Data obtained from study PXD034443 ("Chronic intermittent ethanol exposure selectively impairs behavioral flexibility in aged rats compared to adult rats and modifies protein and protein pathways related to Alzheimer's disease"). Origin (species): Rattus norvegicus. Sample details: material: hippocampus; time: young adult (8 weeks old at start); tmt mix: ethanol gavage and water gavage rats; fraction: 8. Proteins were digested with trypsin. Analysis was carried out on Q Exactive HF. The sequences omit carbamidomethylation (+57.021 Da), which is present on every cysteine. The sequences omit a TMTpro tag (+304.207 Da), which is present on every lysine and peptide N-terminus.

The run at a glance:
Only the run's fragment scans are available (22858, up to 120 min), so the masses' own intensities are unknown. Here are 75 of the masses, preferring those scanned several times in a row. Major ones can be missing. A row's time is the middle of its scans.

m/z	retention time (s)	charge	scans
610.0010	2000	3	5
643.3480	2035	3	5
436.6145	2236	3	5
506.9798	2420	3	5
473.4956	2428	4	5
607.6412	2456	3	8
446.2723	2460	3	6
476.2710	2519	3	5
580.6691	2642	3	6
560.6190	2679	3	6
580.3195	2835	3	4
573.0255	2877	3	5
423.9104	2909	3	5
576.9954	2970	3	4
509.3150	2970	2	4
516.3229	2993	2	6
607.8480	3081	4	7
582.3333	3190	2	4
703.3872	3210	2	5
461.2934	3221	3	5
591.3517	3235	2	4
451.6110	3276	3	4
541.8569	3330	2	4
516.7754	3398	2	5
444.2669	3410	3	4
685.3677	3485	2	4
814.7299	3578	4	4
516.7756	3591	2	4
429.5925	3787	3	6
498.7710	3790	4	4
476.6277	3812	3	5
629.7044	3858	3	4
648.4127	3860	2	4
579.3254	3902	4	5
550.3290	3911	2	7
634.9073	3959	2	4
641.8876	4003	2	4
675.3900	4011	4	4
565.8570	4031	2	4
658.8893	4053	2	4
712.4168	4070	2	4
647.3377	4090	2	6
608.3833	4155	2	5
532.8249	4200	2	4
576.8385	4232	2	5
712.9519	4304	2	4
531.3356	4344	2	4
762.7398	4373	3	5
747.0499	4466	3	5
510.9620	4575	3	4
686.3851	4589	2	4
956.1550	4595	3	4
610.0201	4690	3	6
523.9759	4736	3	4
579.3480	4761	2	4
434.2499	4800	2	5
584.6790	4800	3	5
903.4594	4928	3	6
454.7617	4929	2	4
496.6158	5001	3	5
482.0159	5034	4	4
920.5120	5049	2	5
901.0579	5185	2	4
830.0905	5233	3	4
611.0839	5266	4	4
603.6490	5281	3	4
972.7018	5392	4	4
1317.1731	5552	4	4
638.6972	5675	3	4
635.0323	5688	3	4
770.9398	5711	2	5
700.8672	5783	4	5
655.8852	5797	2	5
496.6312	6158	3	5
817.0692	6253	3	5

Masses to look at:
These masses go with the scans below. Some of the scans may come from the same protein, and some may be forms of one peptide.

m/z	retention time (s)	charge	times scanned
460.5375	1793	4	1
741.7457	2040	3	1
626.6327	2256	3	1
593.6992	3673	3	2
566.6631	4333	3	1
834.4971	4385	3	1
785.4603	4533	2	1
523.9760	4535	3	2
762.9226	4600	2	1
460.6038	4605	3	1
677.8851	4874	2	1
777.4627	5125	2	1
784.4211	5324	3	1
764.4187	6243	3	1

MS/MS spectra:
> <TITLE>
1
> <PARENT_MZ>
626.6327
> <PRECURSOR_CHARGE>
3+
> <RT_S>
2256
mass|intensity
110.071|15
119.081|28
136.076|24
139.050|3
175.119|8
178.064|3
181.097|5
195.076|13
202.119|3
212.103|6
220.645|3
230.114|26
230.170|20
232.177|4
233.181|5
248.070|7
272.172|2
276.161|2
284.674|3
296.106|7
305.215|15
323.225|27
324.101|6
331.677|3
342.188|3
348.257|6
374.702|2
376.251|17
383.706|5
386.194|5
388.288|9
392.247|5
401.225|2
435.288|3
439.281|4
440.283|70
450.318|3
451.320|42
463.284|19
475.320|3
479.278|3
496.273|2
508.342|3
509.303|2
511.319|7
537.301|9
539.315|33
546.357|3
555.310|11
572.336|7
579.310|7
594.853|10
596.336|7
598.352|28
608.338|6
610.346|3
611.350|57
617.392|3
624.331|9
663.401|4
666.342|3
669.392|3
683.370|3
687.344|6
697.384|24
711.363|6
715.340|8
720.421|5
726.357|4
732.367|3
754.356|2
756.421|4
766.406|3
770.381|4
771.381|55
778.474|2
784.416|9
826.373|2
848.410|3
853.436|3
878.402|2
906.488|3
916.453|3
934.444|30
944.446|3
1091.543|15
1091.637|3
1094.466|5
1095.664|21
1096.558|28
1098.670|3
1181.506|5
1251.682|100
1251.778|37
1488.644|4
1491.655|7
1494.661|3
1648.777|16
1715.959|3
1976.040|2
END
Annotation:
451.320  y_1+
611.350  y_2+
771.381  y_3+
386.194  y_3++
934.444  y_4+
1094.466  y_5+
1181.506  y_6+
697.384  b_3+
784.416  b_4+
944.446  b_5+
754.356  y_3-NH3+
766.406  b_4-H2O+
669.392  a_3+
756.421  a_4+
916.453  a_5+
136.076  immonium Y
305.215  intact tag
Proposed peptide: TQYSCYCCK
Reliability: very strong, 99%

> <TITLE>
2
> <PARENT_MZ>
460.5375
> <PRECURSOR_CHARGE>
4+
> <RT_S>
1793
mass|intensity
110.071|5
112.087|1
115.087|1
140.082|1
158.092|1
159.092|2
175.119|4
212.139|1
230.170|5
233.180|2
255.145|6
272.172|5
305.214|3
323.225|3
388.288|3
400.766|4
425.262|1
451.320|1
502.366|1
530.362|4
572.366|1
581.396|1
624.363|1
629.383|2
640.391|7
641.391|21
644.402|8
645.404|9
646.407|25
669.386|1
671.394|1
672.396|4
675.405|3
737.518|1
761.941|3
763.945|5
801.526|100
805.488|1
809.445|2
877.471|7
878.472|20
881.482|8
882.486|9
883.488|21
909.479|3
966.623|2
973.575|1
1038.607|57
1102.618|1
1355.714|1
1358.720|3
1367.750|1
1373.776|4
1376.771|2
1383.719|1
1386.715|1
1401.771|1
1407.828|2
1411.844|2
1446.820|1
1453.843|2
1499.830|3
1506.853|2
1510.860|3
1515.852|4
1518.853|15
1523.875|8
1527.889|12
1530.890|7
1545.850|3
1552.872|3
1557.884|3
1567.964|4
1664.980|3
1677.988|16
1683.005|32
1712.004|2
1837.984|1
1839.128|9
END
Annotation:
175.119  y_1+
272.172  y_2+
801.526  y_4+
973.575  y_6+
1102.618  y_7+
737.518  b_1+
1038.607  b_4+
1567.964  b_6+
158.092  y_1-NH3+
255.145  y_2-NH3+
1839.128  p+
112.087  immonium R-NH3
305.214  intact tag
Proposed peptide: KEGDPKPR
Reliability: very strong, 99%

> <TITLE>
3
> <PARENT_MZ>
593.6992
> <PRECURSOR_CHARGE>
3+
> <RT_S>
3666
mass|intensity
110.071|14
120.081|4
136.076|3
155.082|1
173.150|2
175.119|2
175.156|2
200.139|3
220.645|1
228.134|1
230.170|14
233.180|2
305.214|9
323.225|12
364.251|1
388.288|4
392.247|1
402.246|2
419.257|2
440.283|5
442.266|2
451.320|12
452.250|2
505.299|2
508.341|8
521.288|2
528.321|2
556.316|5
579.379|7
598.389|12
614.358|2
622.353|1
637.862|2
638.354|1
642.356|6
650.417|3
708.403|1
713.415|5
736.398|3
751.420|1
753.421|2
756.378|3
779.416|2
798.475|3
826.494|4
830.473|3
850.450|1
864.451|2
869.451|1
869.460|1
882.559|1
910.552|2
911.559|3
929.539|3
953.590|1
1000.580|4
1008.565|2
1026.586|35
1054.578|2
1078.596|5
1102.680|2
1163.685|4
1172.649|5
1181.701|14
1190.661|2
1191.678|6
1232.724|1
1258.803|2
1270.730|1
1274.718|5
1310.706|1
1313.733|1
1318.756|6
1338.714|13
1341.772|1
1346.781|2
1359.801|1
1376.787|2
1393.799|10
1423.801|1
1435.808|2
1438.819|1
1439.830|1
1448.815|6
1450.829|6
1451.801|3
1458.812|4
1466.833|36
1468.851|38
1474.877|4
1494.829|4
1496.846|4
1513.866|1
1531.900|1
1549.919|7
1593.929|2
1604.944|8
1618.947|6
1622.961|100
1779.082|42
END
Annotation:
451.320  y_1+
598.389  y_2+
713.415  y_3+
826.494  y_4+
1258.803  y_5+
392.247  b_1+
521.288  b_2+
953.590  b_3+
1181.701  b_5+
1163.685  b_5-H2O+
364.251  a_1+
1779.082  p+
120.081  immonium F
305.214  intact tag
Proposed peptide: SEKLDFK
Reliability: strong, 90%

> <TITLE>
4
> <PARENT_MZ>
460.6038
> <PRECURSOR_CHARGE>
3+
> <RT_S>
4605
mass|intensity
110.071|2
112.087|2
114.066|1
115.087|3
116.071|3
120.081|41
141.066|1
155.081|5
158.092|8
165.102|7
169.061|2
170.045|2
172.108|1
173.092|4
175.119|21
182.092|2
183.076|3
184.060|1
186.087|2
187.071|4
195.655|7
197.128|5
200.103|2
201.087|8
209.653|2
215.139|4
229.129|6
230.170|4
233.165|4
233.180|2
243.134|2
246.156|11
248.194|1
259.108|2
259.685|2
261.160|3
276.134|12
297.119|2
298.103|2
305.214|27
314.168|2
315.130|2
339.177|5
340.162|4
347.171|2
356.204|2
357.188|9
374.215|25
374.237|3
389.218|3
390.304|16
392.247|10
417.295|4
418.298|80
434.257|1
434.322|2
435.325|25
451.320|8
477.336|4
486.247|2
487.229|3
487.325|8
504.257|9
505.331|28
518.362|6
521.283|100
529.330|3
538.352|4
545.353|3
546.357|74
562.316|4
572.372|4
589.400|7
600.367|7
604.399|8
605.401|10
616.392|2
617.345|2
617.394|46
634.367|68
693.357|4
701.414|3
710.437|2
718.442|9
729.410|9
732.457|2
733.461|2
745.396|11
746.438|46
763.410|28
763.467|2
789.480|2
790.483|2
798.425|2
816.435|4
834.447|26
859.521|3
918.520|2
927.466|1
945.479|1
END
Annotation:
175.119  y_1+
246.156  y_2+
374.215  y_3+
521.283  y_4+
634.367  y_5+
763.410  y_6+
834.447  y_7+
418.298  b_1+
546.357  b_2+
617.394  b_3+
746.438  b_4+
859.521  b_5+
158.092  y_1-NH3+
229.129  y_2-NH3+
356.204  y_3-H2O+
357.188  y_3-NH3+
504.257  y_4-NH3+
617.345  y_5-NH3+
745.396  y_6-H2O+
816.435  y_7-H2O+
945.479  y_8-NH3+
529.330  b_2-NH3+
600.367  b_3-NH3+
729.410  b_4-NH3+
390.304  a_1+
518.362  a_2+
589.400  a_3+
718.442  a_4+
172.108  int QA-CO
173.092  int AE-CO
183.076  int AE-H2O
200.103  int QA
201.087  int AE
215.139  int EI-CO
233.165  int IF-CO
243.134  int EI
261.160  int IF
276.134  int FQ
347.171  int FQA
389.218  int IFQ
112.087  immonium R-NH3
120.081  immonium F
305.214  intact tag
Proposed peptide: LQAEIFQAR
Reliability: very strong, 99%

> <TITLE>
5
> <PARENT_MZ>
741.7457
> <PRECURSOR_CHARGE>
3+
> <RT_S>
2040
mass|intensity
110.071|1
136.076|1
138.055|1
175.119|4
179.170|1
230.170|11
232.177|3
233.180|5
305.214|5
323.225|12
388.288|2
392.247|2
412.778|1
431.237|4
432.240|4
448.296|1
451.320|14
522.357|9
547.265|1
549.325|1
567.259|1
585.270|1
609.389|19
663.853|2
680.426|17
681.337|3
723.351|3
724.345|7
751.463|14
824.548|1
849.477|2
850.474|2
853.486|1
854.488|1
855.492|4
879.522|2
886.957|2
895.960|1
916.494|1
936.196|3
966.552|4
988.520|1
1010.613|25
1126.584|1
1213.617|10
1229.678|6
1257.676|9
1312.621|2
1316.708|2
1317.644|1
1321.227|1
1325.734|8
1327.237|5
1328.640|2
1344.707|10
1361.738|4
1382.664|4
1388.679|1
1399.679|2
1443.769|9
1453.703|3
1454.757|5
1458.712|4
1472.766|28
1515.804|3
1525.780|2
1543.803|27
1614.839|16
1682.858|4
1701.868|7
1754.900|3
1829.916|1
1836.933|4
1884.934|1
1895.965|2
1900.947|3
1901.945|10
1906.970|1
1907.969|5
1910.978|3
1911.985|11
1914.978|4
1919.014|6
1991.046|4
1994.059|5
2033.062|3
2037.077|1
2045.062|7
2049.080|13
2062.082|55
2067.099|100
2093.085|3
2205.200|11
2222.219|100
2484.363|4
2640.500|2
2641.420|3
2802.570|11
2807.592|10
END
Annotation:
451.320  y_1+
522.357  y_2+
609.389  y_3+
680.426  y_4+
751.463  y_5+
879.522  y_6+
966.552  y_7+
1126.584  y_8+
1213.617  y_9+
1328.640  y_10+
1399.679  y_11+
916.494  y_12++
392.247  b_1+
824.548  b_2+
412.778  b_2++
448.296  b_3++
1010.613  b_4+
549.325  b_5++
1257.676  b_6+
1344.707  b_7+
1472.766  b_8+
1543.803  b_9+
1614.839  b_10+
1701.868  b_11+
886.957  b_12++
1382.664  y_11-NH3+
663.853  b_7-H2O++
1454.757  b_8-H2O+
1525.780  b_9-H2O+
1754.900  b_12-H2O+
1229.678  a_6+
1316.708  a_7+
1515.804  a_9+
305.214  intact tag
Proposed peptide: SKADSCSQAASAK
Reliability: very strong, 99%

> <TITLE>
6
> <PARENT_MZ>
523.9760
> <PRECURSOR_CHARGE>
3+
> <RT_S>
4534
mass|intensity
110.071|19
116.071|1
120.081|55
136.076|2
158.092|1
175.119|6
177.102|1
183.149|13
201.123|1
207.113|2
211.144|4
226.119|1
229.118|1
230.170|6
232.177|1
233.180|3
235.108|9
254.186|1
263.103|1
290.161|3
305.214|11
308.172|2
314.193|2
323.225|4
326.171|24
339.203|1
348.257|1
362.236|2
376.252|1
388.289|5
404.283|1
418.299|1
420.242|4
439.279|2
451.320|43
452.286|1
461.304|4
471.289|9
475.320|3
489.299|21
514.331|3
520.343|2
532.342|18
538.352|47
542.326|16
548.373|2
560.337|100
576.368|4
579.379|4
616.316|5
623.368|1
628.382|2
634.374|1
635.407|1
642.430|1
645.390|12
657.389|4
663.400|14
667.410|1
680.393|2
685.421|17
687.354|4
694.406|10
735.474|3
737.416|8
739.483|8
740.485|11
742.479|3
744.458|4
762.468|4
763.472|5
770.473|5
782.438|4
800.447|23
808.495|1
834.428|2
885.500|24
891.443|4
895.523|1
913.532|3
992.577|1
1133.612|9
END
Annotation:
451.320  y_1+
538.352  y_2+
685.421  y_3+
800.447  y_4+
913.532  y_5+
489.299  b_2+
560.337  b_3+
657.389  b_4+
770.473  b_5+
885.500  b_6+
520.343  y_2-H2O+
667.410  y_3-H2O+
782.438  y_4-H2O+
895.523  y_5-H2O+
992.577  y_6-H2O+
471.289  b_2-H2O+
542.326  b_3-H2O+
461.304  a_2+
532.342  a_3+
742.479  a_5+
183.149  int PI-CO
201.123  int ID-CO
207.113  int FS-CO
211.144  int PI
229.118  int ID
235.108  int FS
263.103  int DF
326.171  int PID
120.081  immonium F
305.214  intact tag
Proposed peptide: PSAPIDFSK
Reliability: very strong, 99%

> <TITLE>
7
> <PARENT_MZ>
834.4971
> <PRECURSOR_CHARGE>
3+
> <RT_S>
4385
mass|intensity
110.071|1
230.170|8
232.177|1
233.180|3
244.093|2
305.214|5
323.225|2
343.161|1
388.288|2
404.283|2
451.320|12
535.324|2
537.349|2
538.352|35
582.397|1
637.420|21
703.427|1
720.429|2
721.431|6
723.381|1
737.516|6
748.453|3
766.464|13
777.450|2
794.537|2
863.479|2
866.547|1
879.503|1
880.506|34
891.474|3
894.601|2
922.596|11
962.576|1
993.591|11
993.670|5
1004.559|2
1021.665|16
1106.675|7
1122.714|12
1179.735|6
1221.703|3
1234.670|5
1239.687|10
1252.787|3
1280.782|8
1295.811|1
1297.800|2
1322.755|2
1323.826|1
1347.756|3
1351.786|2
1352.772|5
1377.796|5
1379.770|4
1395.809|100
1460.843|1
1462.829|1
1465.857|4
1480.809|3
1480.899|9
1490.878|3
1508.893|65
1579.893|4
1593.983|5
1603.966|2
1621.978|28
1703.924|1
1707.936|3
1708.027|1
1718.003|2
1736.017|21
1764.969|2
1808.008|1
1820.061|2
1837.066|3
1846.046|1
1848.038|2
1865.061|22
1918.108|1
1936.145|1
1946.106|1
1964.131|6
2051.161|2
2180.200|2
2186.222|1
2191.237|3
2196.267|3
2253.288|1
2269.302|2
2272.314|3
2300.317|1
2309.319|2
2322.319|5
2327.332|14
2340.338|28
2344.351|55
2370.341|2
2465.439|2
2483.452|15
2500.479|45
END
Annotation:
451.320  y_1+
538.352  y_2+
637.420  y_3+
766.464  y_4+
880.506  y_5+
993.591  y_6+
1106.675  y_7+
1221.703  y_8+
1322.755  y_9+
1379.770  y_10+
1480.809  y_11+
1579.893  y_12+
1707.936  y_13+
1764.969  y_14+
737.516  b_1+
794.537  b_2+
922.596  b_3+
1021.665  b_4+
1122.714  b_5+
1179.735  b_6+
1280.782  b_7+
1395.809  b_8+
1508.893  b_9+
1621.978  b_10+
1736.017  b_11+
1865.061  b_12+
1964.131  b_13+
2051.161  b_14+
748.453  y_4-H2O+
863.479  y_5-NH3+
1377.796  b_8-H2O+
1490.878  b_9-H2O+
1603.966  b_10-H2O+
1718.003  b_11-H2O+
1848.038  b_12-NH3+
1946.106  b_13-H2O+
894.601  a_3+
993.670  a_4+
1252.787  a_7+
1480.899  a_9+
1593.983  a_10+
1708.027  a_11+
1837.066  a_12+
1936.145  a_13+
244.093  int NE
343.161  int NEV
305.214  intact tag
Proposed peptide: KGQVTGTDLINEVSK
Reliability: very strong, 99%

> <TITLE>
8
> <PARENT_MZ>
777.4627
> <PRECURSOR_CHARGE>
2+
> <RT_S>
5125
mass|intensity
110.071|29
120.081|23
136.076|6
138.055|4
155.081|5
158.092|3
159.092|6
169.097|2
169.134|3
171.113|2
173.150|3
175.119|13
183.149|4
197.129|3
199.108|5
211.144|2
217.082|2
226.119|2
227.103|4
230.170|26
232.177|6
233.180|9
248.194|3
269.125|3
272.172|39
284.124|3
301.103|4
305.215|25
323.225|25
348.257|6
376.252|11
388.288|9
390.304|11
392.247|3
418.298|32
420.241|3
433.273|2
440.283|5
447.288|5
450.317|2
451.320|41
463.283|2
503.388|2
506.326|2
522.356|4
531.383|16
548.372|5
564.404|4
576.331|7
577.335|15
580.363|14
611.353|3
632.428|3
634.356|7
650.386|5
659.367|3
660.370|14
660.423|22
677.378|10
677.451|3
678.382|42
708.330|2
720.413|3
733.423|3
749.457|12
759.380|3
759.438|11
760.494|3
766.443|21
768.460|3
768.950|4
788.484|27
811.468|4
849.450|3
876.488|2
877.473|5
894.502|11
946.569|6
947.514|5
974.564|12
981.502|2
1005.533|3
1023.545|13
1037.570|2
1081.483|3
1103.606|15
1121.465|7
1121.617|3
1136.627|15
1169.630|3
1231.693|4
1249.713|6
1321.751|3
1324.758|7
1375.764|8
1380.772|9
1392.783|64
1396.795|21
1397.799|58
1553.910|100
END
Annotation:
451.320  y_1+
580.363  y_2+
766.443  y_3+
894.502  y_4+
1023.545  y_5+
1136.627  y_6+
418.298  b_1+
531.383  b_2+
660.423  b_3+
788.484  b_4+
974.564  b_5+
1103.606  b_6+
876.488  y_4-H2O+
877.473  y_4-NH3+
1005.533  y_5-H2O+
390.304  a_1+
503.388  a_2+
632.428  a_3+
760.494  a_4+
946.569  a_5+
768.460  p-H2O++
768.950  p-NH3++
1553.910  p+
159.092  immonium W
305.215  intact tag
Proposed peptide: LLEQWEK
Reliability: very strong, 99%

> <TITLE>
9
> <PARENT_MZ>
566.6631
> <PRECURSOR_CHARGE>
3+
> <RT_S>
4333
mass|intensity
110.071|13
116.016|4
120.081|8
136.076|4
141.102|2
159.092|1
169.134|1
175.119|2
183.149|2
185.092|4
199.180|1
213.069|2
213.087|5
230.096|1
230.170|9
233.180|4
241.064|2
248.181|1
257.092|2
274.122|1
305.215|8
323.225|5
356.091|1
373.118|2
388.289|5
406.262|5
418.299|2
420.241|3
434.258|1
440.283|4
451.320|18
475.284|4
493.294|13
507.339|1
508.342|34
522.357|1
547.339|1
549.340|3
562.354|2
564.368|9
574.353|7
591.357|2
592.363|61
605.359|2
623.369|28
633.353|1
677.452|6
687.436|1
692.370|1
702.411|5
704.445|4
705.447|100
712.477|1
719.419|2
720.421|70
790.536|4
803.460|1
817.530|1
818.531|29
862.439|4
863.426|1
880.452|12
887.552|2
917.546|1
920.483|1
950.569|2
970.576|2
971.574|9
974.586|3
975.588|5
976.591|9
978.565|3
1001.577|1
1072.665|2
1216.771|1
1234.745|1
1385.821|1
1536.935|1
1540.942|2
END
Annotation:
451.320  y_1+
508.342  y_2+
623.369  y_3+
720.421  y_4+
880.452  y_5+
406.262  b_1+
493.294  b_2+
592.363  b_3+
705.447  b_4+
818.531  b_5+
978.565  b_6+
605.359  y_3-H2O+
702.411  y_4-H2O+
862.439  y_5-H2O+
863.426  y_5-NH3+
475.284  b_2-H2O+
574.353  b_3-H2O+
687.436  b_4-H2O+
564.368  a_3+
677.452  a_4+
790.536  a_5+
950.569  a_6+
185.092  int PD-CO
213.087  int PD
274.122  int IC
373.118  int CPD
305.215  intact tag
Proposed peptide: TSVLICPDGK
Reliability: very strong, 99%

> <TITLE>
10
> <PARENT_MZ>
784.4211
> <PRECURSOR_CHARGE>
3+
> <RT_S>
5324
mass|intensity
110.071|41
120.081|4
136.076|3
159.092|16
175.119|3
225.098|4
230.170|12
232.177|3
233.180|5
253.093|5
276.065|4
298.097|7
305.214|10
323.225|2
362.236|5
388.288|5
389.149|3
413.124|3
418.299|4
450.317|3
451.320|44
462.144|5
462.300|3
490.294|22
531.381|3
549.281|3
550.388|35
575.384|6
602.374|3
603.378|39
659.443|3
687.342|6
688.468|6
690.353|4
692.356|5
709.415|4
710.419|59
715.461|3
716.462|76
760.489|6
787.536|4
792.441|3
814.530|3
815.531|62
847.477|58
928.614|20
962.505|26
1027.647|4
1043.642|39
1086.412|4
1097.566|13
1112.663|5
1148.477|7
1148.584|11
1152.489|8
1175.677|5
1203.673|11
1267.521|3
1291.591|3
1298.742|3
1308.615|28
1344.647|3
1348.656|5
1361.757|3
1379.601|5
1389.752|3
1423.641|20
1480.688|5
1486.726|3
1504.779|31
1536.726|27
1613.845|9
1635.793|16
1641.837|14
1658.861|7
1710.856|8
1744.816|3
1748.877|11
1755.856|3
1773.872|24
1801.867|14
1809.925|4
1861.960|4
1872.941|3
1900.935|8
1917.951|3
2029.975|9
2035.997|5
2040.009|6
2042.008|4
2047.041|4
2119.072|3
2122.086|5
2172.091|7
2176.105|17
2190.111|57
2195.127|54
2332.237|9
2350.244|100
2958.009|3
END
Annotation:
451.320  y_1+
550.388  y_2+
710.419  y_3+
847.477  y_4+
962.505  y_5+
1148.584  y_6+
1308.615  y_7+
1423.641  y_8+
1536.726  y_9+
1635.793  y_10+
1748.877  y_11+
1861.960  y_12+
362.236  b_1+
490.294  b_2+
603.378  b_3+
716.462  b_4+
815.531  b_5+
928.614  b_6+
1043.642  b_7+
1203.673  b_8+
1389.752  b_9+
1504.779  b_10+
1641.837  b_11+
1801.867  b_12+
1900.935  b_13+
1291.591  y_7-NH3+
462.300  a_2+
575.384  a_3+
688.468  a_4+
787.536  a_5+
1175.677  a_8+
1361.757  a_9+
1613.845  a_11+
1773.872  a_12+
1872.941  a_13+
225.098  int DH-CO
253.093  int DH
276.065  int DC
298.097  int HC
389.149  int LDC
413.124  int DHC
462.144  int DCW
110.071  immonium H
159.092  immonium W
305.214  intact tag
Proposed peptide: GQLLVLDCWDHCVK
Reliability: very strong, 99%

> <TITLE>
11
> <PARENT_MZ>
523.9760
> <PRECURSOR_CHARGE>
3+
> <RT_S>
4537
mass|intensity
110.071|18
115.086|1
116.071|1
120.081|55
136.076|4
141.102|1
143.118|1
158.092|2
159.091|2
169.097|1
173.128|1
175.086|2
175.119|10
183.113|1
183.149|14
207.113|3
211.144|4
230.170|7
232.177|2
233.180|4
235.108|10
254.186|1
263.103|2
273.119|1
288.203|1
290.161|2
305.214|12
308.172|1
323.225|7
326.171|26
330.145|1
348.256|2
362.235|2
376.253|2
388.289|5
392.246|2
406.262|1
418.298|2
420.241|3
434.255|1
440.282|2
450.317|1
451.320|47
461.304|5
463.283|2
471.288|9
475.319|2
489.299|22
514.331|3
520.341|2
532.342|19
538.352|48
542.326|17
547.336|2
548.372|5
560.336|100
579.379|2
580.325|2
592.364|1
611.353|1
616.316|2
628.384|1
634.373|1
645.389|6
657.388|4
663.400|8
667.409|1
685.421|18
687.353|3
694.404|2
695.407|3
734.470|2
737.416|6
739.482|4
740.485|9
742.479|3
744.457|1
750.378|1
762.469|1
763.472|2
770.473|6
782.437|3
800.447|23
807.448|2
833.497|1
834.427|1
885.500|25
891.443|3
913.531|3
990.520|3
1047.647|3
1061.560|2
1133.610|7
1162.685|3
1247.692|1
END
Same precursor as scan 6 and at about the same time. Recurring here: scan 6's b_4+, b_5+, b_6+, y_1+, y_2+, y_3+, y_4+ and y_5+.
Annotation:
451.320  y_1+
538.352  y_2+
685.421  y_3+
800.447  y_4+
913.531  y_5+
489.299  b_2+
560.336  b_3+
657.388  b_4+
770.473  b_5+
885.500  b_6+
520.341  y_2-H2O+
667.409  y_3-H2O+
782.437  y_4-H2O+
471.288  b_2-H2O+
542.326  b_3-H2O+
461.304  a_2+
532.342  a_3+
742.479  a_5+
141.102  int AP-CO
169.097  int AP
183.149  int PI-CO
207.113  int FS-CO
211.144  int PI
235.108  int FS
263.103  int DF
326.171  int PID
120.081  immonium F
305.214  intact tag
Proposed peptide: PSAPIDFSK
Reliability: very strong, 99%

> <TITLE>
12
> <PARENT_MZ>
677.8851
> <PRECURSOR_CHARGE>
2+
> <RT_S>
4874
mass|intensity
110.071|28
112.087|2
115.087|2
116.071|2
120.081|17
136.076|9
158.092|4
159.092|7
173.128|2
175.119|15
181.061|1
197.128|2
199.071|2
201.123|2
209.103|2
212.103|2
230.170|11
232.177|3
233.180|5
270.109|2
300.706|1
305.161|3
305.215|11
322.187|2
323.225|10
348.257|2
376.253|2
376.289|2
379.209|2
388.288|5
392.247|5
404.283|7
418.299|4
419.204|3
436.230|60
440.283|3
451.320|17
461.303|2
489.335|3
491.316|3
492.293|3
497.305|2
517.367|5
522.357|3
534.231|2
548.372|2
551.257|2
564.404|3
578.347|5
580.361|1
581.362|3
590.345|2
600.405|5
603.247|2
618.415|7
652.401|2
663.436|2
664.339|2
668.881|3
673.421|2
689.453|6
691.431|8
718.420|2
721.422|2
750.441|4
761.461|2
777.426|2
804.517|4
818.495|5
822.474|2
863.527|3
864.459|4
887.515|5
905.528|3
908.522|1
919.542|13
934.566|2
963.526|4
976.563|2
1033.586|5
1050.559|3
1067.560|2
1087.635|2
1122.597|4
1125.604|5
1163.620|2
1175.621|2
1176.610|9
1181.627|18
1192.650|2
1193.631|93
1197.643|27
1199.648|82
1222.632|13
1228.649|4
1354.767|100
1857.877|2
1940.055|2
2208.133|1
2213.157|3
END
Annotation:
175.119  y_1+
322.187  y_2+
379.209  y_3+
436.230  y_4+
551.257  y_5+
664.339  y_6+
777.426  y_7+
864.459  y_8+
963.526  y_9+
392.247  b_1+
491.316  b_2+
578.347  b_3+
691.431  b_4+
804.517  b_5+
919.542  b_6+
976.563  b_7+
1033.586  b_8+
158.092  y_1-NH3+
305.161  y_2-NH3+
419.204  y_4-NH3+
534.231  y_5-NH3+
673.421  b_4-H2O+
663.436  a_4+
668.881  p-H2O++
1354.767  p+
112.087  immonium R-NH3
120.081  immonium F
305.215  intact tag
Proposed peptide: SVSLLDGGFR
Reliability: very strong, 99%

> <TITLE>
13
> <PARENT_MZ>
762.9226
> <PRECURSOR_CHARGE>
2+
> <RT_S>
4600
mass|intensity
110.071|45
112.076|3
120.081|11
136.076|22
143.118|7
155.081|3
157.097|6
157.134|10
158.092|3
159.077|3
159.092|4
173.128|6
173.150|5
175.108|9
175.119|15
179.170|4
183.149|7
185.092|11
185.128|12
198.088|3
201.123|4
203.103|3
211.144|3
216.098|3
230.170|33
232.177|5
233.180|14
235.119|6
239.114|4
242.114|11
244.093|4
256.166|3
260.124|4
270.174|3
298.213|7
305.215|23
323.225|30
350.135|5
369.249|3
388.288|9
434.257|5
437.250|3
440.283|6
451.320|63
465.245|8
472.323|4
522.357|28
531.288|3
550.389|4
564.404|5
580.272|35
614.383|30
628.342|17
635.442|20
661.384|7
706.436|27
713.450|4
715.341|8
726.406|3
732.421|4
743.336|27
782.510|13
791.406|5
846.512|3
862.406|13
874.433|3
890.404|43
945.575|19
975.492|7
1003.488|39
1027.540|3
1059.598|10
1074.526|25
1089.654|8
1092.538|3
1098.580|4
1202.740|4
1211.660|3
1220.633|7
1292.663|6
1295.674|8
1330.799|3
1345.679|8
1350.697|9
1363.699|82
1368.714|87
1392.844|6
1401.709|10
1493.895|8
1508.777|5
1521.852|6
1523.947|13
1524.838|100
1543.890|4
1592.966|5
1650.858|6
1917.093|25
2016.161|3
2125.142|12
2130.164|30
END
Annotation:
451.320  y_1+
522.357  y_2+
635.442  y_3+
782.510  y_4+
945.575  y_5+
465.245  b_1+
580.272  b_2+
743.336  b_3+
890.404  b_4+
1003.488  b_5+
1074.526  b_6+
437.250  a_1+
715.341  a_3+
862.406  a_4+
975.492  a_5+
1524.838  p+
120.081  immonium F
136.076  immonium Y
305.215  intact tag
Proposed peptide: CDYFLAK
Reliability: very strong, 99%

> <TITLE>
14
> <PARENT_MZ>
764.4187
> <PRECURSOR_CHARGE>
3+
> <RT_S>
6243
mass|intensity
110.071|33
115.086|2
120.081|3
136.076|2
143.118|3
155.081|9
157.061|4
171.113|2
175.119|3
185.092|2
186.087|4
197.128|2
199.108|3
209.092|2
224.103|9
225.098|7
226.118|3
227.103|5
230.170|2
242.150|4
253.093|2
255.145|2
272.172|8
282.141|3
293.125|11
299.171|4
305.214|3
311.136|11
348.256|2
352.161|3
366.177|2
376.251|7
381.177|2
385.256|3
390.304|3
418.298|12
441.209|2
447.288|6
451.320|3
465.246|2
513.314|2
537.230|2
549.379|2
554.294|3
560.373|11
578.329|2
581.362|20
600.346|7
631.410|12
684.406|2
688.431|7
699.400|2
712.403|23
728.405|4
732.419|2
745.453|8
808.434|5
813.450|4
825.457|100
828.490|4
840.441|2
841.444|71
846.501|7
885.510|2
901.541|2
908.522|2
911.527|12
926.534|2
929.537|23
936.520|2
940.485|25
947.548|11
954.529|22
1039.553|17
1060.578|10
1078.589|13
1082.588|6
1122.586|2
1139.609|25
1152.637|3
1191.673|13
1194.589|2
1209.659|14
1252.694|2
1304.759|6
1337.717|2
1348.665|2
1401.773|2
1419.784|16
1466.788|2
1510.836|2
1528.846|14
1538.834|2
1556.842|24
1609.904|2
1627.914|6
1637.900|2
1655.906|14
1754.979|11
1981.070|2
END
Annotation:
175.119  y_1+
272.172  y_2+
385.256  y_3+
513.314  y_4+
600.346  y_5+
728.405  y_6+
825.457  y_7+
940.485  y_8+
1039.553  y_9+
1152.637  y_10+
1209.659  y_11+
1337.717  y_12+
418.298  b_1+
581.362  b_2+
712.403  b_3+
841.444  b_4+
954.529  b_5+
1082.588  b_6+
1139.609  b_7+
1252.694  b_8+
1466.788  b_10+
255.145  y_2-NH3+
808.434  y_7-NH3+
936.520  b_5-H2O+
1122.586  b_7-NH3+
390.304  a_1+
684.406  a_3+
813.450  a_4+
926.534  a_5+
143.118  int GL-CO
171.113  int GL
186.087  int QG
226.118  int PQ
242.150  int LQ
299.171  int LQG
441.209  int PQSQ
554.294  int PQSQL
136.076  immonium Y
305.214  intact tag
Proposed peptide: IYMELQGLVDPQSQLPR
Reliability: very strong, 99%

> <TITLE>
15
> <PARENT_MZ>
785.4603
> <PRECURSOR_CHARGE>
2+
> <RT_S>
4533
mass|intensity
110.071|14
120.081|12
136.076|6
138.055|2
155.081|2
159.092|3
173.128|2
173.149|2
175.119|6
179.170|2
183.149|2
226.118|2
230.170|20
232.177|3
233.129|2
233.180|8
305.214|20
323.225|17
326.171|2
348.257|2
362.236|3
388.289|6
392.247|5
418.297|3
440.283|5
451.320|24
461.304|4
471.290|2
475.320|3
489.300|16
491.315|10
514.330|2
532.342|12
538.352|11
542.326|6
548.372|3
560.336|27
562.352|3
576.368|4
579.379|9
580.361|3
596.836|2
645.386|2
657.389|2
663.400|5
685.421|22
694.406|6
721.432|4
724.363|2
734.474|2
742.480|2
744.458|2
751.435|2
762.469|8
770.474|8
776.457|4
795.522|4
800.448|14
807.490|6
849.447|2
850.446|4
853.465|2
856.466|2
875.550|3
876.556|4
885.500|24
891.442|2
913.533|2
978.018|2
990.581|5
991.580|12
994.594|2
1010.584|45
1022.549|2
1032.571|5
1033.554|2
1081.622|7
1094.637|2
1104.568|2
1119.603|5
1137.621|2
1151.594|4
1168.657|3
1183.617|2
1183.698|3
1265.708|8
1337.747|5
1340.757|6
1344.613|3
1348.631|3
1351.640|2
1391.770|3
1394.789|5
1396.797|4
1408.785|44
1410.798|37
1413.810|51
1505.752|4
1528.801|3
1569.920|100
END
The same neutral mass as scan 6, in a different charge state and at about the same time. Recurring here: that scan's b_4+, b_5+, b_6+, y_1+, y_2+, y_3+, y_4+ and y_5+.
Annotation:
451.320  y_1+
538.352  y_2+
685.421  y_3+
800.448  y_4+
913.533  y_5+
1010.584  y_6+
1081.622  y_7+
1168.657  y_8+
489.300  b_2+
560.336  b_3+
657.389  b_4+
770.474  b_5+
885.500  b_6+
1032.571  b_7+
1119.603  b_8+
471.290  b_2-H2O+
542.326  b_3-H2O+
461.304  a_2+
532.342  a_3+
742.480  a_5+
776.457  p-H2O++
1569.920  p+
326.171  int PID
120.081  immonium F
305.214  intact tag
Proposed peptide: PSAPIDFSK
Reliability: very strong, 99%

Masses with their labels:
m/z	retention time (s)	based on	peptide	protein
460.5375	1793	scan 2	KEGDPKPR	Mesd
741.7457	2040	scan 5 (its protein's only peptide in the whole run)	SKADSCSQAASAK	Scaf1 (rests on one peptide)
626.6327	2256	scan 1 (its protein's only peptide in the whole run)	TQYSCYCCK	Tes (rests on one peptide)
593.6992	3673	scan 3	SEKLDFK	Mapt
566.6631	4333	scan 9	TSVLICPDGK	Idh1
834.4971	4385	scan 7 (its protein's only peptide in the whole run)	KGQVTGTDLINEVSK	Nsdhl (rests on one peptide)
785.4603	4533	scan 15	PSAPIDFSK	Mesd
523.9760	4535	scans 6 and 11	PSAPIDFSK	Mesd
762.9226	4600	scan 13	CDYFLAK	Trim32
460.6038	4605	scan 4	LQAEIFQAR	Apoe
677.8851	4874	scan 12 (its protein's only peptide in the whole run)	SVSLLDGGFR	Mpst (rests on one peptide)
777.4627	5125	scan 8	LLEQWEK	Mesd
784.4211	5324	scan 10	GQLLVLDCWDHCVK	Trim32
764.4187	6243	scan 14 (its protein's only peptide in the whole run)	IYMELQGLVDPQSQLPR	Vars2 (rests on one peptide)

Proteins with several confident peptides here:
- Scans 2, 6, 8, 11 and 15: 3 peptides of LRP chaperone MESD (Mesd, Q5U2R7). These scans cover residues 57-63, 78-86 and 202-209 of its 224 residues.
- Scans 10 and 13: 2 peptides of E3 ubiquitin-protein ligase TRIM32 (Trim32, Q66H79). These scans cover residues 240-246 and 630-643 of its 655 residues.